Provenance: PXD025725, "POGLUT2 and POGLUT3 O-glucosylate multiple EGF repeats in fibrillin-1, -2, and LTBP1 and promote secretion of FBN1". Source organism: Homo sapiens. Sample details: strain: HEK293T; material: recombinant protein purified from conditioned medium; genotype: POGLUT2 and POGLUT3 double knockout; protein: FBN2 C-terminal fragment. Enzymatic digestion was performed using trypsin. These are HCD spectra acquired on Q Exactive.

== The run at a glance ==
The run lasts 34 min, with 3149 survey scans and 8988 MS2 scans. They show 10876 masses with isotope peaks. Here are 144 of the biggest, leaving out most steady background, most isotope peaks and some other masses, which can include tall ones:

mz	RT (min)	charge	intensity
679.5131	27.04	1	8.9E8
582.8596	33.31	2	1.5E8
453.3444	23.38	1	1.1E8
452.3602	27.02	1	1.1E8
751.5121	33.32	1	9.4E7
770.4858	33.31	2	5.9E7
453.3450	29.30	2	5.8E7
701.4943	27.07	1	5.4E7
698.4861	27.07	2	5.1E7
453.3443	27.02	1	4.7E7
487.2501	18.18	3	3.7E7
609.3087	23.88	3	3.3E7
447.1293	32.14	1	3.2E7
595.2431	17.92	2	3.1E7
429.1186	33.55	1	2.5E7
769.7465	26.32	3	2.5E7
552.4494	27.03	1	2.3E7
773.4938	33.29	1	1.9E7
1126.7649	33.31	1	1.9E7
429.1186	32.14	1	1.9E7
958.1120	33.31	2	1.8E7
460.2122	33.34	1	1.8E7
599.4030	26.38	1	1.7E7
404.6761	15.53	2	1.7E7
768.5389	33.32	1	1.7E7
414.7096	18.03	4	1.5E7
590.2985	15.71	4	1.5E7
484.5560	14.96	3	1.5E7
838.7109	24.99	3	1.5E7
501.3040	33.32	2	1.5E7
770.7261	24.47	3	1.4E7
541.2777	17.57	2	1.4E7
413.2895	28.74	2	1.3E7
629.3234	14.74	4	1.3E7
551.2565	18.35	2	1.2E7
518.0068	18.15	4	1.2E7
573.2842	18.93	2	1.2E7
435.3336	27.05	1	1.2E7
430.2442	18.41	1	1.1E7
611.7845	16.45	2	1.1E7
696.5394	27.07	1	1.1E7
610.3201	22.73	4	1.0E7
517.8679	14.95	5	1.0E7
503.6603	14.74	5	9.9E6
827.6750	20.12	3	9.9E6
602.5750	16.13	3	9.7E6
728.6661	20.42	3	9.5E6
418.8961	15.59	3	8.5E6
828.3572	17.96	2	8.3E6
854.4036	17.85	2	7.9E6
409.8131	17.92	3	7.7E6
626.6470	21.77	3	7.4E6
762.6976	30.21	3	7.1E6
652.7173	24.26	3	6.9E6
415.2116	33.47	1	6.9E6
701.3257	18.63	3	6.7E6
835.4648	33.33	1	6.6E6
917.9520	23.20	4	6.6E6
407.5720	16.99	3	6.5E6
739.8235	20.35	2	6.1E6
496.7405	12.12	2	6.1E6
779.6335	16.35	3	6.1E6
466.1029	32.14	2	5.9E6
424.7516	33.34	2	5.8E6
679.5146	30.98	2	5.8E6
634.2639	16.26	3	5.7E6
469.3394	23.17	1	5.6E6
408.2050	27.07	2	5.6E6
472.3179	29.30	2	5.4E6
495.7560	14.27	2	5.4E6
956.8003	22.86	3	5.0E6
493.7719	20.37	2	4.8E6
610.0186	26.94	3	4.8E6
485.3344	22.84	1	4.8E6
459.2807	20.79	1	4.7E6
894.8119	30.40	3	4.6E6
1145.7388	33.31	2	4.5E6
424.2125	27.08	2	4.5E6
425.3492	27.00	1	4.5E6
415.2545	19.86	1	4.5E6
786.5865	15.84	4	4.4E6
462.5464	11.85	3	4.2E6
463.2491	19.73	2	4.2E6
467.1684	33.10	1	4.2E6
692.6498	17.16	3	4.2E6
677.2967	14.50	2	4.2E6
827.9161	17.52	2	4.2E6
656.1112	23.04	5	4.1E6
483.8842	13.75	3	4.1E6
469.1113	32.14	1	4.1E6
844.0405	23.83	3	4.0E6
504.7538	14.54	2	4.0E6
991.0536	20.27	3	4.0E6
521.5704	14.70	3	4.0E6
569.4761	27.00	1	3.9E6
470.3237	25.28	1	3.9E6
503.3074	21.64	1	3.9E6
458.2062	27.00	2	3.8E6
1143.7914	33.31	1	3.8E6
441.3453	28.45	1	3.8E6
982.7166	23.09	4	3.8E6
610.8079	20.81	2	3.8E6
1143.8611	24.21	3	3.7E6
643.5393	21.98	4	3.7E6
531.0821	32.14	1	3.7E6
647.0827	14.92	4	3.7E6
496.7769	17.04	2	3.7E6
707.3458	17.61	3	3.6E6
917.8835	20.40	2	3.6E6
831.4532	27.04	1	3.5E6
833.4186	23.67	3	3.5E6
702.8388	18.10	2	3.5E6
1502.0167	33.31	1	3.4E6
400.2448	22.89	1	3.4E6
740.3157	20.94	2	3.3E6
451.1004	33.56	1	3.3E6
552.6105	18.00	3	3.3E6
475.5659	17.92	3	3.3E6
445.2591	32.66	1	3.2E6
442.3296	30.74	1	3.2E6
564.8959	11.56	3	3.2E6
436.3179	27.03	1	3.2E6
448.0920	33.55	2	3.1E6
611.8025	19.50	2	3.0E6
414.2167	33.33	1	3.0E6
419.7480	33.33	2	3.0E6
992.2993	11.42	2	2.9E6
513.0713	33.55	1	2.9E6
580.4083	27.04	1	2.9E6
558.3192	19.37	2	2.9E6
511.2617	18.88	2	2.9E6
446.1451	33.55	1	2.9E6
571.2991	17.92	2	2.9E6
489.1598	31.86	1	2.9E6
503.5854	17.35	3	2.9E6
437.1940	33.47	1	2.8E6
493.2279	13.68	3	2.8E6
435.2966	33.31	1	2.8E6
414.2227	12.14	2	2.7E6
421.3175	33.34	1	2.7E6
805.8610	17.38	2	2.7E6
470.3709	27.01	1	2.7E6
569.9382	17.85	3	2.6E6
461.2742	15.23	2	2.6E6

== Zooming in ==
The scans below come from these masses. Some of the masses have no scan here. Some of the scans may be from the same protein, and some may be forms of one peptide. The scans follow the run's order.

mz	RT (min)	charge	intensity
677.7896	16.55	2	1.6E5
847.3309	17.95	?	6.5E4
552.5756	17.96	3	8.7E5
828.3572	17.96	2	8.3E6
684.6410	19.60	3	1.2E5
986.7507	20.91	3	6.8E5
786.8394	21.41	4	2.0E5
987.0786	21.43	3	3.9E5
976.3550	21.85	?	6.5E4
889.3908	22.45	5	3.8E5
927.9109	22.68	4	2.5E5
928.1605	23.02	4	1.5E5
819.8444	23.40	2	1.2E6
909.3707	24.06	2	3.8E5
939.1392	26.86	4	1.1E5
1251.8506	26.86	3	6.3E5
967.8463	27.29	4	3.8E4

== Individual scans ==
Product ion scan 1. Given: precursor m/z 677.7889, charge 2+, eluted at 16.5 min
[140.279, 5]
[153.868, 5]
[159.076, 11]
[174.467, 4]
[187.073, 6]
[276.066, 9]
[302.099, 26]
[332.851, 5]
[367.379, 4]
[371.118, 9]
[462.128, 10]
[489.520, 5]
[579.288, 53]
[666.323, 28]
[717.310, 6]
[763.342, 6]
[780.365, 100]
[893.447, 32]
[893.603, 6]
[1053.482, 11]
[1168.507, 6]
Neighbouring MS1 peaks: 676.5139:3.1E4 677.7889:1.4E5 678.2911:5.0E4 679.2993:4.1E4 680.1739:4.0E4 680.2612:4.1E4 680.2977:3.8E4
Match: N[Deamidated]ADC[Carbamidomethyl]INSPGSYR
Estimated confidence: 98%
Annotated peaks:
a2+	159.076
b2+	187.073
internal-DC[Carbamidomethyl]	276.066
b3+	302.099
b4+	462.128
y5+	579.288
y6+	666.323
y7-NH3+	763.342
y7+	780.365
y8+	893.447
y9+	1053.482
y10+	1168.507

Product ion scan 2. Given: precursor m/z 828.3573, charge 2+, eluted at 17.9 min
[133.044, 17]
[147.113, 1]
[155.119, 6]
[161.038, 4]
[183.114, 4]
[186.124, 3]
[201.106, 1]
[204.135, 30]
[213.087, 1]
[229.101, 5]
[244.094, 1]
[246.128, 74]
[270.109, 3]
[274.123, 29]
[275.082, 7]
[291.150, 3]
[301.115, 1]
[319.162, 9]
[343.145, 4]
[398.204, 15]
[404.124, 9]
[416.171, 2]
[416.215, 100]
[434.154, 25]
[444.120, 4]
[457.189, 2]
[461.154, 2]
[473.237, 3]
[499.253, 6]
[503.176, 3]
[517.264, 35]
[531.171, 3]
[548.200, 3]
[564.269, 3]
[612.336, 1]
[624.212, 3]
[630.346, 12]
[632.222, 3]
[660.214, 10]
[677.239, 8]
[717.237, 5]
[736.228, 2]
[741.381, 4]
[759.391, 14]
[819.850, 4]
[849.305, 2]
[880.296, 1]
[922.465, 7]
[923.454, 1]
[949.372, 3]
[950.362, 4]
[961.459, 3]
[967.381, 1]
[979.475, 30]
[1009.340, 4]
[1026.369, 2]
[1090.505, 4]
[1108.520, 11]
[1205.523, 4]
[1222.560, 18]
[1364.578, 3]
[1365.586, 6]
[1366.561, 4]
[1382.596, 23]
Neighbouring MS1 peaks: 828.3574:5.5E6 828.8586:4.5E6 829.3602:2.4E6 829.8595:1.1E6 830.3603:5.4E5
Match: C[Carbamidomethyl]LC[Carbamidomethyl]NEGYELTPDGK
Estimated confidence: 99%
Annotated peaks:
a1+	133.044
y1+	147.113
y2-H2O+	186.124
y2+	204.135
internal-PD	213.087
internal-NE	244.094
a2+	246.128
internal-PDG	270.109
b2+	274.123
internal-C[Carbamidomethyl]N	275.082
internal-NEG	301.115
y3+	319.162
y4-H2O+	398.204
internal-C[Carbamidomethyl]NE	404.124
y4+	416.215
b3+	434.154
y5-H2O+	499.253
y5+	517.264
b4-NH3+	531.171
b4+	548.200
y6-H2O+	612.336
y6+	630.346
b5-NH3+	660.214
b5+	677.239
b6-NH3+	717.237
y7-H2O+	741.381
y7+	759.391
precursor-NH3++	819.850
b7-NH3+	880.296
y9-H2O+	961.459
y9+	979.475
b8-NH3+	1009.340
b8+	1026.369
y10-H2O+	1090.505
y10+	1108.520
y11+	1222.560
y12-H2O+	1364.578
y12+	1382.596

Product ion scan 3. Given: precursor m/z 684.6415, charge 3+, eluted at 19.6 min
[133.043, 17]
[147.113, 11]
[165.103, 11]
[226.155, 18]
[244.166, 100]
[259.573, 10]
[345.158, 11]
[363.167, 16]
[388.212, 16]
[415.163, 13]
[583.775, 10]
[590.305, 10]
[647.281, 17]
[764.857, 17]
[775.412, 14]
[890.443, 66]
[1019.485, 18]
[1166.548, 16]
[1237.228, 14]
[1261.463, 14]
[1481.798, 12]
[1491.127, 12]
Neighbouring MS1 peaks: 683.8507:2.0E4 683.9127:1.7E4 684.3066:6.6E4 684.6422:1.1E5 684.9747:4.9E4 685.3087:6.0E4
Match: QSFC[Carbamidomethyl]FTNFEN[Deamidated]GKC[Carbamidomethyl]SVPK isolated at M+1
Estimated confidence: 90%
Annotated peaks:
immonium C(cam)	133.043
y1+	147.113
y2-H2O+	226.155
y2+	244.166
b3-H2O+	345.158
b3+	363.167
y7++	388.212
y10++	583.775
y5+	590.305
y13++	764.857
y7+	775.412
y8+	890.443
y9+	1019.485
y10+	1166.548

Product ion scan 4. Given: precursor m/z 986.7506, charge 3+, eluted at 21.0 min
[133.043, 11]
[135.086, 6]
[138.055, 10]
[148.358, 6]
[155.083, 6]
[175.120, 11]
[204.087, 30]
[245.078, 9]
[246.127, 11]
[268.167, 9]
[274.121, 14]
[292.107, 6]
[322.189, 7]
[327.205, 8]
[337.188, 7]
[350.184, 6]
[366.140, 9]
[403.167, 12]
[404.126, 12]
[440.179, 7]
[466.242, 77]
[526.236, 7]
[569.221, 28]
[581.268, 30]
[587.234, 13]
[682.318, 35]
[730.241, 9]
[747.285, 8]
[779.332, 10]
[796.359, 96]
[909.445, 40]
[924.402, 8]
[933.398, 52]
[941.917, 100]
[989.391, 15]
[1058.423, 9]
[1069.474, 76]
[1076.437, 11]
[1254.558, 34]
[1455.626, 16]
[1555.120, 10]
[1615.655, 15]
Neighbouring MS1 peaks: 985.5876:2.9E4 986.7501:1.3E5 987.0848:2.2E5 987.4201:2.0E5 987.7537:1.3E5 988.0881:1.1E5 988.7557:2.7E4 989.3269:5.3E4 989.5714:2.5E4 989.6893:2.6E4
Match: EDVNEC[Carbamidomethyl]LESPGIC[Carbamidomethyl]SNGQC[Carbamidomethyl]INTDGSFR
Estimated confidence: 99%
Annotated peaks:
immonium C(cam)	133.043
internal-PG	155.083
y1+	175.120
b2+	245.078
internal-C[Carbamidomethyl]L-CO	246.127
internal-PGI	268.167
internal-C[Carbamidomethyl]L	274.121
y2+	322.189
internal-EC[Carbamidomethyl]L	403.167
internal-NEC[Carbamidomethyl]	404.126
b4-H2O+	440.179
y4+	466.242
y9-H2O++	526.236
b5-H2O+	569.221
y5+	581.268
b5+	587.234
y6+	682.318
b6-NH3+	730.241
y7-NH3+	779.332
y7+	796.359
y8+	909.445
y17-NH3++	933.398
y17++	941.917
b8+	989.391
b9-H2O+	1058.423
y9+	1069.474
y11+	1254.558
y13+	1455.626
y14+	1615.655

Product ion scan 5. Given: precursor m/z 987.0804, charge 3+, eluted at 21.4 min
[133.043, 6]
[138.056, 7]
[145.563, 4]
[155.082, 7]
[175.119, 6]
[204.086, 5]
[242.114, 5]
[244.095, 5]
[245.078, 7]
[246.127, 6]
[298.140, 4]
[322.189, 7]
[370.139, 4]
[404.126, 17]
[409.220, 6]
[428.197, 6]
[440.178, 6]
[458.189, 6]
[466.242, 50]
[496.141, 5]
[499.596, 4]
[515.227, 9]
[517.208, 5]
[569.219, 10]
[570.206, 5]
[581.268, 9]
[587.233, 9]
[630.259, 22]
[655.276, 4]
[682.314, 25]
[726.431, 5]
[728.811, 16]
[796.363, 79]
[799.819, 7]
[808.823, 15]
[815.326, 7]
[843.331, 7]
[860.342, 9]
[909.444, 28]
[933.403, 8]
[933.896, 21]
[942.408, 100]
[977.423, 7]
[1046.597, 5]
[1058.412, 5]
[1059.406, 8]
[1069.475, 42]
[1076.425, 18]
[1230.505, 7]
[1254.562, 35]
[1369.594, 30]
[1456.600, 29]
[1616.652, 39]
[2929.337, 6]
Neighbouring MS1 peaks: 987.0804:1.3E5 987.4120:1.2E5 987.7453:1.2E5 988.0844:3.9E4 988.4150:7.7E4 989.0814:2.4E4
Relative to scan 4, the neutral mass is about 0.99 Da heavier. Recurring here: that scan's y2+, y4+, y5+, y6+, y7+, y8+, y9+ and y11+. Moved by the same mass, divided by the ion's charge: scan 4's y13+ to 1456.600, y14+ to 1616.652, y17++ to 942.408.
Match: EDVNEC[Carbamidomethyl]LESPGIC[Carbamidomethyl]SN[Deamidated]GQC[Carbamidomethyl]INTDGSFR
Estimated confidence: 99%
Annotated peaks:
immonium C(cam)	133.043
internal-PG	155.082
y1+	175.119
internal-SPG	242.114
internal-NE	244.095
b2+	245.078
y2+	322.189
internal-NEC[Carbamidomethyl]	404.126
y3+	409.220
internal-PGIC[Carbamidomethyl]	428.197
b4-H2O+	440.178
b4+	458.189
y4+	466.242
internal-PGIC[Carbamidomethyl]S	515.227
internal-NEC[Carbamidomethyl]L	517.208
b5-H2O+	569.219
b5-NH3+	570.206
y5+	581.268
b5+	587.233
internal-PGIC[Carbamidomethyl]SN[Deamidated]	630.259
y6+	682.314
y13++	728.811
y7+	796.363
y14-H2O++	799.819
y14++	808.823
b7-NH3+	843.331
b7+	860.342
y8+	909.444
y17-H2O++	933.403
y17-NH3++	933.896
y17++	942.408
y18-NH3++	977.423
b9-H2O+	1058.412
b9-NH3+	1059.406
y9+	1069.475
b9+	1076.425
b11+	1230.505
y11+	1254.562
y12+	1369.594
y13+	1456.600
y14+	1616.652

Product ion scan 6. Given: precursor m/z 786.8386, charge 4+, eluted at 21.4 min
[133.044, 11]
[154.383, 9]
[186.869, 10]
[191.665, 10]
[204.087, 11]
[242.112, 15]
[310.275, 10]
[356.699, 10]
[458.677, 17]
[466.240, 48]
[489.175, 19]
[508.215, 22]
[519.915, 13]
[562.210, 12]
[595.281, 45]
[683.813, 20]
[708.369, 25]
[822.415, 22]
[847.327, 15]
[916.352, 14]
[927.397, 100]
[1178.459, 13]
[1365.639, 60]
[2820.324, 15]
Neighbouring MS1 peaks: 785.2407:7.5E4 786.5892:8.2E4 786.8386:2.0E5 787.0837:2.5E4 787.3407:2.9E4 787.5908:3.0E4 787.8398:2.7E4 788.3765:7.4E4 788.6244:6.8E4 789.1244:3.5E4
Match: NC[Carbamidomethyl]IDTNEC[Carbamidomethyl]VALPGSC[Carbamidomethyl]SPGTC[Carbamidomethyl]QNLEGSFR isolated at M+1
Estimated confidence: 85%
Annotated peaks:
immonium C(cam)	133.044
internal-PGS	242.112
y4+	466.240
internal-PGSC[Carbamidomethyl]S	489.175
y5+	595.281
y6+	708.369
y7+	822.415
b7+	847.327
y17++	927.397
y12+	1365.639

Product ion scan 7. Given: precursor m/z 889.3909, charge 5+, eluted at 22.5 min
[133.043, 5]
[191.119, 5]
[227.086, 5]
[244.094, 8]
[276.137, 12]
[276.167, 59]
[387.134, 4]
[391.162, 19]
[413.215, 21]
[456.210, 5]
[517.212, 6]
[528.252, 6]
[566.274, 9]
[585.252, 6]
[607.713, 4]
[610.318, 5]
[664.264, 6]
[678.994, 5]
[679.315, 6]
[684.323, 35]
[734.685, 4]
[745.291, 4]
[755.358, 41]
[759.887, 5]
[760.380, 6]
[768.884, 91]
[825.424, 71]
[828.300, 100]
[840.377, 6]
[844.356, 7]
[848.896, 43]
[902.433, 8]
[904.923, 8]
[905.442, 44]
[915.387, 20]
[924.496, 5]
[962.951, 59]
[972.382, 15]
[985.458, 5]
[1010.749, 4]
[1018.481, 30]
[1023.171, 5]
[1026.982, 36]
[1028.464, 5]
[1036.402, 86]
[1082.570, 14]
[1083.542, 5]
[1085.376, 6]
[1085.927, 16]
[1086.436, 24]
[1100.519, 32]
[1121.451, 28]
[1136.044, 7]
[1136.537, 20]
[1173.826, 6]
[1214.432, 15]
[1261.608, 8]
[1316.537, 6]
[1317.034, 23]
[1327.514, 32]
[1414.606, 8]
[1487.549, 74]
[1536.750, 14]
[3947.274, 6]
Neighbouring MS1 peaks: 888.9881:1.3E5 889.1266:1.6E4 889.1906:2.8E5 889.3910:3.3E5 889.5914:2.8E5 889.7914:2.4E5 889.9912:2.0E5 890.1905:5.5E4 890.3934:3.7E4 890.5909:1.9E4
Match: MPGEGWGDPC[Carbamidomethyl]ELC[Carbamidomethyl]PKDDEVAFQDLC[Carbamidomethyl]PYGHGTVPSLHDTR
Estimated confidence: 90%
Annotated peaks:
immonium C(cam)	133.043
internal-QD	244.094
internal-FQ	276.137
y2+	276.167
internal-PC[Carbamidomethyl]E	387.134
internal-FQD	391.162
y7++	413.215
internal-PKDD	456.210
internal-QDLC[Carbamidomethyl]	517.212
y4+	528.252
y15+++	566.274
internal-PKDDE	585.252
y11++	610.318
internal-PKDDEV	684.323
y14-H2O++	759.887
y14-NH3++	760.380
y14++	768.884
y7+	825.424
y15-NH3++	840.377
y15++	848.896
y16++	905.442
y8+	924.496
y17++	962.951
y26+++	985.458
y18-NH3++	1018.481
y18++	1026.982
y10+	1082.570
y19++	1100.519
y20++	1136.044
b31+++	1173.826
y14+	1536.750

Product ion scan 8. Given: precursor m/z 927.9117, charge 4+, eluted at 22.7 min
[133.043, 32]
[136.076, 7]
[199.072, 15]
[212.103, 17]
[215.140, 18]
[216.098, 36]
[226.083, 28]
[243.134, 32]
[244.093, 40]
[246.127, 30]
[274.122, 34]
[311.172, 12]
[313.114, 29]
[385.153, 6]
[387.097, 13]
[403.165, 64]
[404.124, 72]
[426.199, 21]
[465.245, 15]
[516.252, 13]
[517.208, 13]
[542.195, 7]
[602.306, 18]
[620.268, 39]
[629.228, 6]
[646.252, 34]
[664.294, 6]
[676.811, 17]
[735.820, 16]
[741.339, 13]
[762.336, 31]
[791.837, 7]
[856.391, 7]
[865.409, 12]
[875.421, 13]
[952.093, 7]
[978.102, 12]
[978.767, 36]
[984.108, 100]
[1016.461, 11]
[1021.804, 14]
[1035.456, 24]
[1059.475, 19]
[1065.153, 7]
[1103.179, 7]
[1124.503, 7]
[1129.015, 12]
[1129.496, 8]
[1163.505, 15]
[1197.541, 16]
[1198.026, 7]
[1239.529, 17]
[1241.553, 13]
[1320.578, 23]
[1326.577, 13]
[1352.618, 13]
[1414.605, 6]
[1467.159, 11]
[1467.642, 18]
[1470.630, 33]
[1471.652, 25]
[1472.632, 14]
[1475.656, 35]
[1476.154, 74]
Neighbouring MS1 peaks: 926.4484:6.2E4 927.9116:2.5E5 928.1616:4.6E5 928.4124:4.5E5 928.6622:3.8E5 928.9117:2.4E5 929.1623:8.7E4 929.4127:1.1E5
Match: NEC[Carbamidomethyl]LEIPNVC[Carbamidomethyl]SHGLC[Carbamidomethyl]VDLQGSYQC[Carbamidomethyl]IC[Carbamidomethyl]HNGFK
Estimated confidence: 99%
Annotated peaks:
immonium C(cam)	133.043
immonium Y	136.076
internal-PN	212.103
internal-LE-CO	215.140
a2+	216.098
b2-H2O+	226.083
internal-LE	243.134
b2+	244.093
internal-C[Carbamidomethyl]L-CO	246.127
internal-C[Carbamidomethyl]L	274.122
internal-PNV	311.172
internal-EC[Carbamidomethyl]L-H2O	385.153
b3-NH3+	387.097
internal-EC[Carbamidomethyl]L	403.165
b3+	404.124
y4+	465.245
internal-C[Carbamidomethyl]LEI	516.252
b4+	517.208
y5+	602.306
b5-NH3+	629.228
b5+	646.252
y12++	735.820
y6+	762.336
b7+	856.391
y7+	875.421
y25+++	984.108
y26+++	1021.804
y8+	1035.456
y9+	1163.505
y22++	1320.578
y10+	1326.577
y25-NH3++	1467.159
y12+	1470.630
y25++	1475.656
y25++ isotope	1476.154

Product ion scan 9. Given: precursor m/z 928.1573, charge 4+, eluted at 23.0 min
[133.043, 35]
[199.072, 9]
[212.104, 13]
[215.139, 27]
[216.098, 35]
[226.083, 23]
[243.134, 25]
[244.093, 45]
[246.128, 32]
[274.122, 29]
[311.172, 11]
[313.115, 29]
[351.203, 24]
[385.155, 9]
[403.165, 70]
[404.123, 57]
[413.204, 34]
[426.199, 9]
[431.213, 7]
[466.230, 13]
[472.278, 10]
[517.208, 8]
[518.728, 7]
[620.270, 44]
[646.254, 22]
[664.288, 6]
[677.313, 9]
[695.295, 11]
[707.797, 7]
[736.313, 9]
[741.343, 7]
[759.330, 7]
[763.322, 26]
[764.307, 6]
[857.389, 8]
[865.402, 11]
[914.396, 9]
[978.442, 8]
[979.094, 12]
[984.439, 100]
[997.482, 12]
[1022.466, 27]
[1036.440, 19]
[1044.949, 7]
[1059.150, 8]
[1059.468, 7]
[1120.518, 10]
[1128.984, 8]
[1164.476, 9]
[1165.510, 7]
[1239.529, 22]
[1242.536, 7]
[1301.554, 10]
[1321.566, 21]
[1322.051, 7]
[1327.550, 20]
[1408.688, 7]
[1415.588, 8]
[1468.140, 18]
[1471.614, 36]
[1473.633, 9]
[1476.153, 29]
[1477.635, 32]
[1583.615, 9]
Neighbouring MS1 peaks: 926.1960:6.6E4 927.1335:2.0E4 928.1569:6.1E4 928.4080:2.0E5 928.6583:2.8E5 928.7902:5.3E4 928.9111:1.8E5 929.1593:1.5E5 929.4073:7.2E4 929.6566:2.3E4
Compared with scan 8, this peptide measures about 0.98 Da heavier. Shared peaks include that scan's b2+, b3+, b4+ and b5+. Shifted by that mass: that scan's y4+ to 466.230, y6+ to 763.322, y8+ to 1036.440, y9+ to 1164.476, y10+ to 1327.550.
Match: NEC[Carbamidomethyl]LEIPNVC[Carbamidomethyl]SHGLC[Carbamidomethyl]VDLQGSYQC[Carbamidomethyl]IC[Carbamidomethyl]HN[Deamidated]GFK
Estimated confidence: 98%
Annotated peaks:
immonium C(cam)	133.043
internal-PN	212.104
internal-LE-CO	215.139
a2+	216.098
b2-H2O+	226.083
internal-LE	243.134
b2+	244.093
internal-C[Carbamidomethyl]L-CO	246.128
internal-C[Carbamidomethyl]L	274.122
internal-PNV	311.172
y3+	351.203
internal-EC[Carbamidomethyl]L-H2O	385.155
internal-EC[Carbamidomethyl]L	403.165
b3+	404.123
y4+	466.230
b4+	517.208
y8++	518.728
b5+	646.254
y10++	664.288
internal-PNVC[Carbamidomethyl]SH	695.295
y11++	707.797
y12++	736.313
b6+	759.330
y6+	763.322
y15++	914.396
y25+++	984.439
y8+	1036.440
y19++	1128.984
y9+	1164.476
y10+	1327.550
y12+	1471.614
y25++	1476.153

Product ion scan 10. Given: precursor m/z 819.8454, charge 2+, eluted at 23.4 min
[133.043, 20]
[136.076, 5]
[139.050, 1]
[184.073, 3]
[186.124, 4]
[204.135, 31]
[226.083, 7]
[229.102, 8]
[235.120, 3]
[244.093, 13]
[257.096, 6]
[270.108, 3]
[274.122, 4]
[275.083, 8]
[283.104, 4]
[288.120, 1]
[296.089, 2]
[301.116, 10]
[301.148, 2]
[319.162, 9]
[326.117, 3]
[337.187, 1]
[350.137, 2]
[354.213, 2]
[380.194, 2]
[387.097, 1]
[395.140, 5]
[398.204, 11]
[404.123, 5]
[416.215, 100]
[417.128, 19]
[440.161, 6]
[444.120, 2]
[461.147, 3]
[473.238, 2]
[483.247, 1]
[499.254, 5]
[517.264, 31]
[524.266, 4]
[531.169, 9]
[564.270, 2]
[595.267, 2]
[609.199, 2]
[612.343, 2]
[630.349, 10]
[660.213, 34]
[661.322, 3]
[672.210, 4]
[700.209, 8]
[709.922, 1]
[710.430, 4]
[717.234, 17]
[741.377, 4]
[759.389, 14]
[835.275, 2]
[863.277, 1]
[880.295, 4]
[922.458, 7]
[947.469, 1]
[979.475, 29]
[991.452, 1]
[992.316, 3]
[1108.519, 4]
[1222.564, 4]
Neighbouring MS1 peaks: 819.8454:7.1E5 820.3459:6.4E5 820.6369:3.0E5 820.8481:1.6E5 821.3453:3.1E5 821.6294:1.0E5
Against scan 2, this peptide measures about 17.02 Da lighter. The peaks in common include that scan's y3+, y4+, y5+, y6+, y7+, y9+, y10+ and y11+. Shifted by that mass: that scan's b2+ to 257.096, b3+ to 417.128, b4+ to 531.169, b5+ to 660.213.
Match: C[Pyro-carbamidomethyl]LC[Carbamidomethyl]NEGYELTPDGK
Estimated confidence: 75%
Annotated peaks:
immonium C(cam)	133.043
immonium Y	136.076
y2-H2O+	186.124
y2+	204.135
internal-NE-H2O	226.083
a2+	229.102
internal-NE	244.093
b2+	257.096
internal-PDG	270.108
internal-LC[Carbamidomethyl]	274.122
internal-C[Carbamidomethyl]N	275.083
internal-NEG-H2O	283.104
internal-NEG	301.116
y3-H2O+	301.148
y3+	319.162
internal-EGY	350.137
y7++	380.194
y4-H2O+	398.204
internal-C[Carbamidomethyl]NE	404.123
y4+	416.215
b3+	417.128
internal-C[Carbamidomethyl]NEG	461.147
y5-H2O+	499.254
y5+	517.264
b4+	531.169
y6+	630.349
b5+	660.213
b6-NH3+	700.209
b6+	717.234
y7-H2O+	741.377
y7+	759.389
b7-NH3+	863.277
b7+	880.295
y8+	922.458
y9+	979.475
b8-NH3+	992.316
y10+	1108.519
y11+	1222.564

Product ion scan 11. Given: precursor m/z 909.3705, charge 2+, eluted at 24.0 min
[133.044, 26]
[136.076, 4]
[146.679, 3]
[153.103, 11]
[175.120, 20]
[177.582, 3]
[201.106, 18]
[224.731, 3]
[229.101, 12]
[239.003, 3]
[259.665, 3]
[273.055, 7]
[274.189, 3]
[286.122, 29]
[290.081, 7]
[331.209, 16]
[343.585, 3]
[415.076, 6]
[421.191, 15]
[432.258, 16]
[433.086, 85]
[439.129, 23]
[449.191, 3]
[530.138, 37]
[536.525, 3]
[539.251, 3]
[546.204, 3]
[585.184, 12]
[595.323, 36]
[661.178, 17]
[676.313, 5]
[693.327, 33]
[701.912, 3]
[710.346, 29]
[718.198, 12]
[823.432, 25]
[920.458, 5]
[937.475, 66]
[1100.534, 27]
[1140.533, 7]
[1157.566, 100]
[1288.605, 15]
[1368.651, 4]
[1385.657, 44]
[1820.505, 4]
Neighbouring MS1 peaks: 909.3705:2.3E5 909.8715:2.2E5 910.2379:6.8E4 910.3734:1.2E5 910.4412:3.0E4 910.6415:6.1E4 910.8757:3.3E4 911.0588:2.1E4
Match: C[Pyro-carbamidomethyl]EC[Carbamidomethyl]PMGYNLDYTGVR
Estimated confidence: 75%
Annotated peaks:
immonium C(cam)	133.044
immonium Y	136.076
y1+	175.120
internal-PM-CO	201.106
internal-PM	229.101
b2+	273.055
y2+	274.189
internal-PMG	286.122
internal-EC[Carbamidomethyl]	290.081
y3+	331.209
b3-H2O+	415.076
y4+	432.258
b3+	433.086
b4+	530.138
y5+	595.323
b5+	661.178
internal-PMGYNL	676.313
y12++	693.327
y6+	710.346
b6+	718.198
y7+	823.432
y8-NH3+	920.458
y8+	937.475
y9+	1100.534
y10-NH3+	1140.533
y10+	1157.566
y11+	1288.605
y12+	1385.657

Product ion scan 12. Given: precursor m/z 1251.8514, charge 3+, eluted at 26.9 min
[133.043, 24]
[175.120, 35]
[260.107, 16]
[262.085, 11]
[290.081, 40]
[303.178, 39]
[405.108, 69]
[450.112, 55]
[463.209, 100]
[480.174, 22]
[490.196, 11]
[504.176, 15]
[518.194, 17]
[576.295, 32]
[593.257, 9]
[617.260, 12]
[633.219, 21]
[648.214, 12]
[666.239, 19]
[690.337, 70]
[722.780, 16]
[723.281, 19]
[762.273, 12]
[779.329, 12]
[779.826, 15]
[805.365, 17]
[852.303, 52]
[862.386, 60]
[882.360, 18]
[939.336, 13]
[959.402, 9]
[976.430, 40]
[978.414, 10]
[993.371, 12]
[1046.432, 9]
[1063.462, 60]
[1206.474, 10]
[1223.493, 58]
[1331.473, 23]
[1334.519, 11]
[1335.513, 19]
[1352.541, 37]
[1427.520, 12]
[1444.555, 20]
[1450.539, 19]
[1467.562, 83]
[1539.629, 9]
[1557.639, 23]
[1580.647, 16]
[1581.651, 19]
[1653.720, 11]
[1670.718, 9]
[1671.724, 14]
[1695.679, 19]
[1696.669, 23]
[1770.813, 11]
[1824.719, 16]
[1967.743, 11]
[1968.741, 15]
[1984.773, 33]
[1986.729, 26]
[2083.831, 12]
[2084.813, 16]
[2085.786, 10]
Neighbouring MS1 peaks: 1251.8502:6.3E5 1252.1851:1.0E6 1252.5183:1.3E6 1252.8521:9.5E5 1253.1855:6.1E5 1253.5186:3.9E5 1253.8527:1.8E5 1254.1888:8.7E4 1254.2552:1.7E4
Match: C[Carbamidomethyl]EC[Carbamidomethyl]PTGFSYNDLLLVC[Carbamidomethyl]EDIDEC[Carbamidomethyl]SNGDNLC[Carbamidomethyl]QR
Estimated confidence: 99%
Annotated peaks:
a1+	133.043
y1+	175.120
internal-VC[Carbamidomethyl]	260.107
a2+	262.085
b2+	290.081
y2+	303.178
internal-C[Carbamidomethyl]ED	405.108
b3+	450.112
y3+	463.209
internal-SYND	480.174
internal-VC[Carbamidomethyl]ED	504.176
internal-C[Carbamidomethyl]EDI	518.194
y4+	576.295
b5+	648.214
y5+	690.337
y6+	805.365
b7+	852.303
y7+	862.386
b8+	939.336
y8-NH3+	959.402
y8+	976.430
y9-NH3+	1046.432
y9+	1063.462
y10-NH3+	1206.474
y10+	1223.493
b11+	1331.473
y11-H2O+	1334.519
y11-NH3+	1335.513
y11+	1352.541
b12-NH3+	1427.520
b12+	1444.555
y12-NH3+	1450.539
y12+	1467.562
b13-H2O+	1539.629
b13+	1557.639
y13+	1580.647
y13+ isotope	1581.651
b14+	1670.718
b14+ isotope	1671.724
y14+	1695.679
y14+ isotope	1696.669
y15+	1824.719
y17+	2083.831

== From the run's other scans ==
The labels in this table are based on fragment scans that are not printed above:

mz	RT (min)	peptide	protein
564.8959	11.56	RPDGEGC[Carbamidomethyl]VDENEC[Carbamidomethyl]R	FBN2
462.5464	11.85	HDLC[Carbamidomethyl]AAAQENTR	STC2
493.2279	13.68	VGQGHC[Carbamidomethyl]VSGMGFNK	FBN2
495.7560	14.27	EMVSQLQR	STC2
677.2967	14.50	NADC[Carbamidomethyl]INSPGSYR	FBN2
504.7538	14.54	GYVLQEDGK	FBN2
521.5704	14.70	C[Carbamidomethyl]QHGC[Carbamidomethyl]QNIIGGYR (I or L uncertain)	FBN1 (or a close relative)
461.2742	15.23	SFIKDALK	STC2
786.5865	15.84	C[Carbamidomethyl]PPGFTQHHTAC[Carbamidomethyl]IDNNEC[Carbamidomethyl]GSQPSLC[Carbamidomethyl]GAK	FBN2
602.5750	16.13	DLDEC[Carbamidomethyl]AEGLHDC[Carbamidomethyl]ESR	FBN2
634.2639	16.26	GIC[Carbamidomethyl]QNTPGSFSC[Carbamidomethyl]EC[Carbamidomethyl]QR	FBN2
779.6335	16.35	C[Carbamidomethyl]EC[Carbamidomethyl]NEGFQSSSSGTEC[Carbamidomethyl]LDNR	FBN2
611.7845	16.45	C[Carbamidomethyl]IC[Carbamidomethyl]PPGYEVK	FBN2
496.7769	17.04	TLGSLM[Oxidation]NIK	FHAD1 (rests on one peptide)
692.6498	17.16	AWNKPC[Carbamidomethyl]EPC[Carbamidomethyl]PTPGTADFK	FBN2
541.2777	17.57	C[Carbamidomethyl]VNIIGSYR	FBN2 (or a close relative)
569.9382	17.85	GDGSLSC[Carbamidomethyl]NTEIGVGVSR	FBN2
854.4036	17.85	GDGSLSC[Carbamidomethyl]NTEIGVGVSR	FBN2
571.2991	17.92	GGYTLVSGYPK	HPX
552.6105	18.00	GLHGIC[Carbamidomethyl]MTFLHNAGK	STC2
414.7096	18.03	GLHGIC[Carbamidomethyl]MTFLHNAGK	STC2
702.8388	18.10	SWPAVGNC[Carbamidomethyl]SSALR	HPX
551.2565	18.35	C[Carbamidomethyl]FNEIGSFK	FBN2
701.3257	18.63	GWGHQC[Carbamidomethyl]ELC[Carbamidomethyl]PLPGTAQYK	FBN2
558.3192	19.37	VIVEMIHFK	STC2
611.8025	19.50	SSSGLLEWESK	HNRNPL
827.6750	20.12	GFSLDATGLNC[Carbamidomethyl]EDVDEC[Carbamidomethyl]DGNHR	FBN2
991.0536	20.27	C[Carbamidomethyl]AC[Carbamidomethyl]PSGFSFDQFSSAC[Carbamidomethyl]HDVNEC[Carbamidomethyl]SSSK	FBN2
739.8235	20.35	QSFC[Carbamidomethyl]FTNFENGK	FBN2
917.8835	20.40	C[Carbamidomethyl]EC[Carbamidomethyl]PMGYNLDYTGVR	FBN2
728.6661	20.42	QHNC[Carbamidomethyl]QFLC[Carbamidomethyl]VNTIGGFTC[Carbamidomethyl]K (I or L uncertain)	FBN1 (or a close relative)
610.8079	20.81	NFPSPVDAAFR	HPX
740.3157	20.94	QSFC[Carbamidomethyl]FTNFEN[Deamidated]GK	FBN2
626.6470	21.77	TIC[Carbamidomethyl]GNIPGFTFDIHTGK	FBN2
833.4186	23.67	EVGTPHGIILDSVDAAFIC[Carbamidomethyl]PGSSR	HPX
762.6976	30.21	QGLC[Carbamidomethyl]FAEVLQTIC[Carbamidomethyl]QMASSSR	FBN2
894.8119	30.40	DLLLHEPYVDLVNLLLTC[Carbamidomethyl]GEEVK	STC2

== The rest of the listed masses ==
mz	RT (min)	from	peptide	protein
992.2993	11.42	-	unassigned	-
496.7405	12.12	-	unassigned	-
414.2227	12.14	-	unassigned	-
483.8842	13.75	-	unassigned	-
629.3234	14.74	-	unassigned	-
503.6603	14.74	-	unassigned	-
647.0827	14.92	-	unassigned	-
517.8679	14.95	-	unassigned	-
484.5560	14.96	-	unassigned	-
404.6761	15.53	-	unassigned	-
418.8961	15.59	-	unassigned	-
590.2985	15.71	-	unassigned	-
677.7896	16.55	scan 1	N[Deamidated]ADC[Carbamidomethyl]INSPGSYR	FBN2
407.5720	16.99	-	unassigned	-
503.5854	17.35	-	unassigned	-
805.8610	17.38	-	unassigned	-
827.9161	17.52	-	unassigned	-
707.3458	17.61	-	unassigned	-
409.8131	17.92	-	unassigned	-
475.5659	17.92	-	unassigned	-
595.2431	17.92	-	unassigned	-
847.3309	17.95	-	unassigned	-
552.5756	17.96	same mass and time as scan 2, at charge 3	C[Carbamidomethyl]LC[Carbamidomethyl]NEGYELTPDGK	FBN2
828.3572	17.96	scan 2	C[Carbamidomethyl]LC[Carbamidomethyl]NEGYELTPDGK	FBN2
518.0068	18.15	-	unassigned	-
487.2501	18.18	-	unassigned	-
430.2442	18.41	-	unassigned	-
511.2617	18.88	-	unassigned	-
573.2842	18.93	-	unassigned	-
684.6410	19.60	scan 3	QSFC[Carbamidomethyl]FTNFEN[Deamidated]GKC[Carbamidomethyl]SVPK isolated at M+1	FBN2
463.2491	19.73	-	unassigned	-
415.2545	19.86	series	likely an ethoxylated polymer, one of a series with steps of C2H4O	-
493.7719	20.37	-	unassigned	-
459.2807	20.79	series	likely an ethoxylated polymer, one of a series with steps of C2H4O	-
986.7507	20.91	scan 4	EDVNEC[Carbamidomethyl]LESPGIC[Carbamidomethyl]SNGQC[Carbamidomethyl]INTDGSFR	FBN2
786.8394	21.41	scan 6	NC[Carbamidomethyl]IDTNEC[Carbamidomethyl]VALPGSC[Carbamidomethyl]SPGTC[Carbamidomethyl]QNLEGSFR isolated at M+1	FBN2
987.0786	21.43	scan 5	EDVNEC[Carbamidomethyl]LESPGIC[Carbamidomethyl]SN[Deamidated]GQC[Carbamidomethyl]INTDGSFR	FBN2
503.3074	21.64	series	likely an ethoxylated polymer, one of a series with steps of C2H4O	-
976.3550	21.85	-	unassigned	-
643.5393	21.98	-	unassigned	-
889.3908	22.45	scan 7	MPGEGWGDPC[Carbamidomethyl]ELC[Carbamidomethyl]PKDDEVAFQDLC[Carbamidomethyl]PYGHGTVPSLHDTR	FBN2
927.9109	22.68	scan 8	NEC[Carbamidomethyl]LEIPNVC[Carbamidomethyl]SHGLC[Carbamidomethyl]VDLQGSYQC[Carbamidomethyl]IC[Carbamidomethyl]HNGFK	FBN2
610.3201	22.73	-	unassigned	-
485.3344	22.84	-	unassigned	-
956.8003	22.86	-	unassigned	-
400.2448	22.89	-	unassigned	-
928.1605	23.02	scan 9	NEC[Carbamidomethyl]LEIPNVC[Carbamidomethyl]SHGLC[Carbamidomethyl]VDLQGSYQC[Carbamidomethyl]IC[Carbamidomethyl]HN[Deamidated]GFK	FBN2
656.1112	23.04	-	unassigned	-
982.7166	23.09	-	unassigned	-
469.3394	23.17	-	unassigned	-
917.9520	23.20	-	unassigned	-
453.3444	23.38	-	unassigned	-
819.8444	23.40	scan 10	C[Pyro-carbamidomethyl]LC[Carbamidomethyl]NEGYELTPDGK (uncertain)	FBN2, if the peptide is right
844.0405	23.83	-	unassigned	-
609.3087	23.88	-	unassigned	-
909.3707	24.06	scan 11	C[Pyro-carbamidomethyl]EC[Carbamidomethyl]PMGYNLDYTGVR (uncertain)	FBN2, if the peptide is right
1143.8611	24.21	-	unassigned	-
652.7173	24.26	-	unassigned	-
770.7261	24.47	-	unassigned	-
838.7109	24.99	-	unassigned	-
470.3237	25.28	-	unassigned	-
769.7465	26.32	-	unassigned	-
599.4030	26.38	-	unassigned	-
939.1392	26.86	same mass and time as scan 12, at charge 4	C[Carbamidomethyl]EC[Carbamidomethyl]PTGFSYNDLLLVC[Carbamidomethyl]EDIDEC[Carbamidomethyl]SNGDNLC[Carbamidomethyl]QR	FBN2
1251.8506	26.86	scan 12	C[Carbamidomethyl]EC[Carbamidomethyl]PTGFSYNDLLLVC[Carbamidomethyl]EDIDEC[Carbamidomethyl]SNGDNLC[Carbamidomethyl]QR	FBN2
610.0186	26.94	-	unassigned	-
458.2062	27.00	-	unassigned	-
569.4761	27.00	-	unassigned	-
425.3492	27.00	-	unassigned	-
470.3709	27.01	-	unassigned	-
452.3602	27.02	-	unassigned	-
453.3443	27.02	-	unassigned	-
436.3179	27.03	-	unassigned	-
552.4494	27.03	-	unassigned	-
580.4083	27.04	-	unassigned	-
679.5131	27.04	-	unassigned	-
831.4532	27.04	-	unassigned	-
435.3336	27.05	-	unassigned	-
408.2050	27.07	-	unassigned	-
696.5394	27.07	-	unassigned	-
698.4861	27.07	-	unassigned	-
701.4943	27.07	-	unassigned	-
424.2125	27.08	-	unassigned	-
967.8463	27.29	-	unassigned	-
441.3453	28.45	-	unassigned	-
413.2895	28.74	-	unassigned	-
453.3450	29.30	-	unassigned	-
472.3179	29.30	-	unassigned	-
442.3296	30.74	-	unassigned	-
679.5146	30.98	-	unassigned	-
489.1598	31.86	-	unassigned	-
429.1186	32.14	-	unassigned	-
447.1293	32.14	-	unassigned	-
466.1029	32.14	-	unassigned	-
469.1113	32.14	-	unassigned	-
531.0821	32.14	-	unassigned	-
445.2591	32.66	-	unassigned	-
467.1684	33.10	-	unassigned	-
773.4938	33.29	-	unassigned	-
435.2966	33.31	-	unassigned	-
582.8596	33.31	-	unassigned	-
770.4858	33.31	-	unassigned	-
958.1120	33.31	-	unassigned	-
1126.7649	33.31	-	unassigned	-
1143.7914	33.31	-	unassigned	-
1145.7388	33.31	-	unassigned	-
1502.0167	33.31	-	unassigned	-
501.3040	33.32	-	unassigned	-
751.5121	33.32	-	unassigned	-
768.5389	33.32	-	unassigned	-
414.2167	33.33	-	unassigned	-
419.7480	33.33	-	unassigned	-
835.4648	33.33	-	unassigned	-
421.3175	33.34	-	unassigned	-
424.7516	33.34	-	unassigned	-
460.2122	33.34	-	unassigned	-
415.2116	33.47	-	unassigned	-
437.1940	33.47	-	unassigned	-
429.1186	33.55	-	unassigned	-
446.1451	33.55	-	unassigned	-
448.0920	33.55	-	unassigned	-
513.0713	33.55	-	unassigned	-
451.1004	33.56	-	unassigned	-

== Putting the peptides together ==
- Scans 1, 2, 3, 4, 5, 6, 7, 8, 9 and 12: 8 peptides of Fibrillin-2 (FBN2, P35556). These scans cover residues 1833-1875, 1894-1924, 1999-2040, 2101-2117 and 2131-2195 of its 2912 residues. Scans 10 and 11 may belong here too.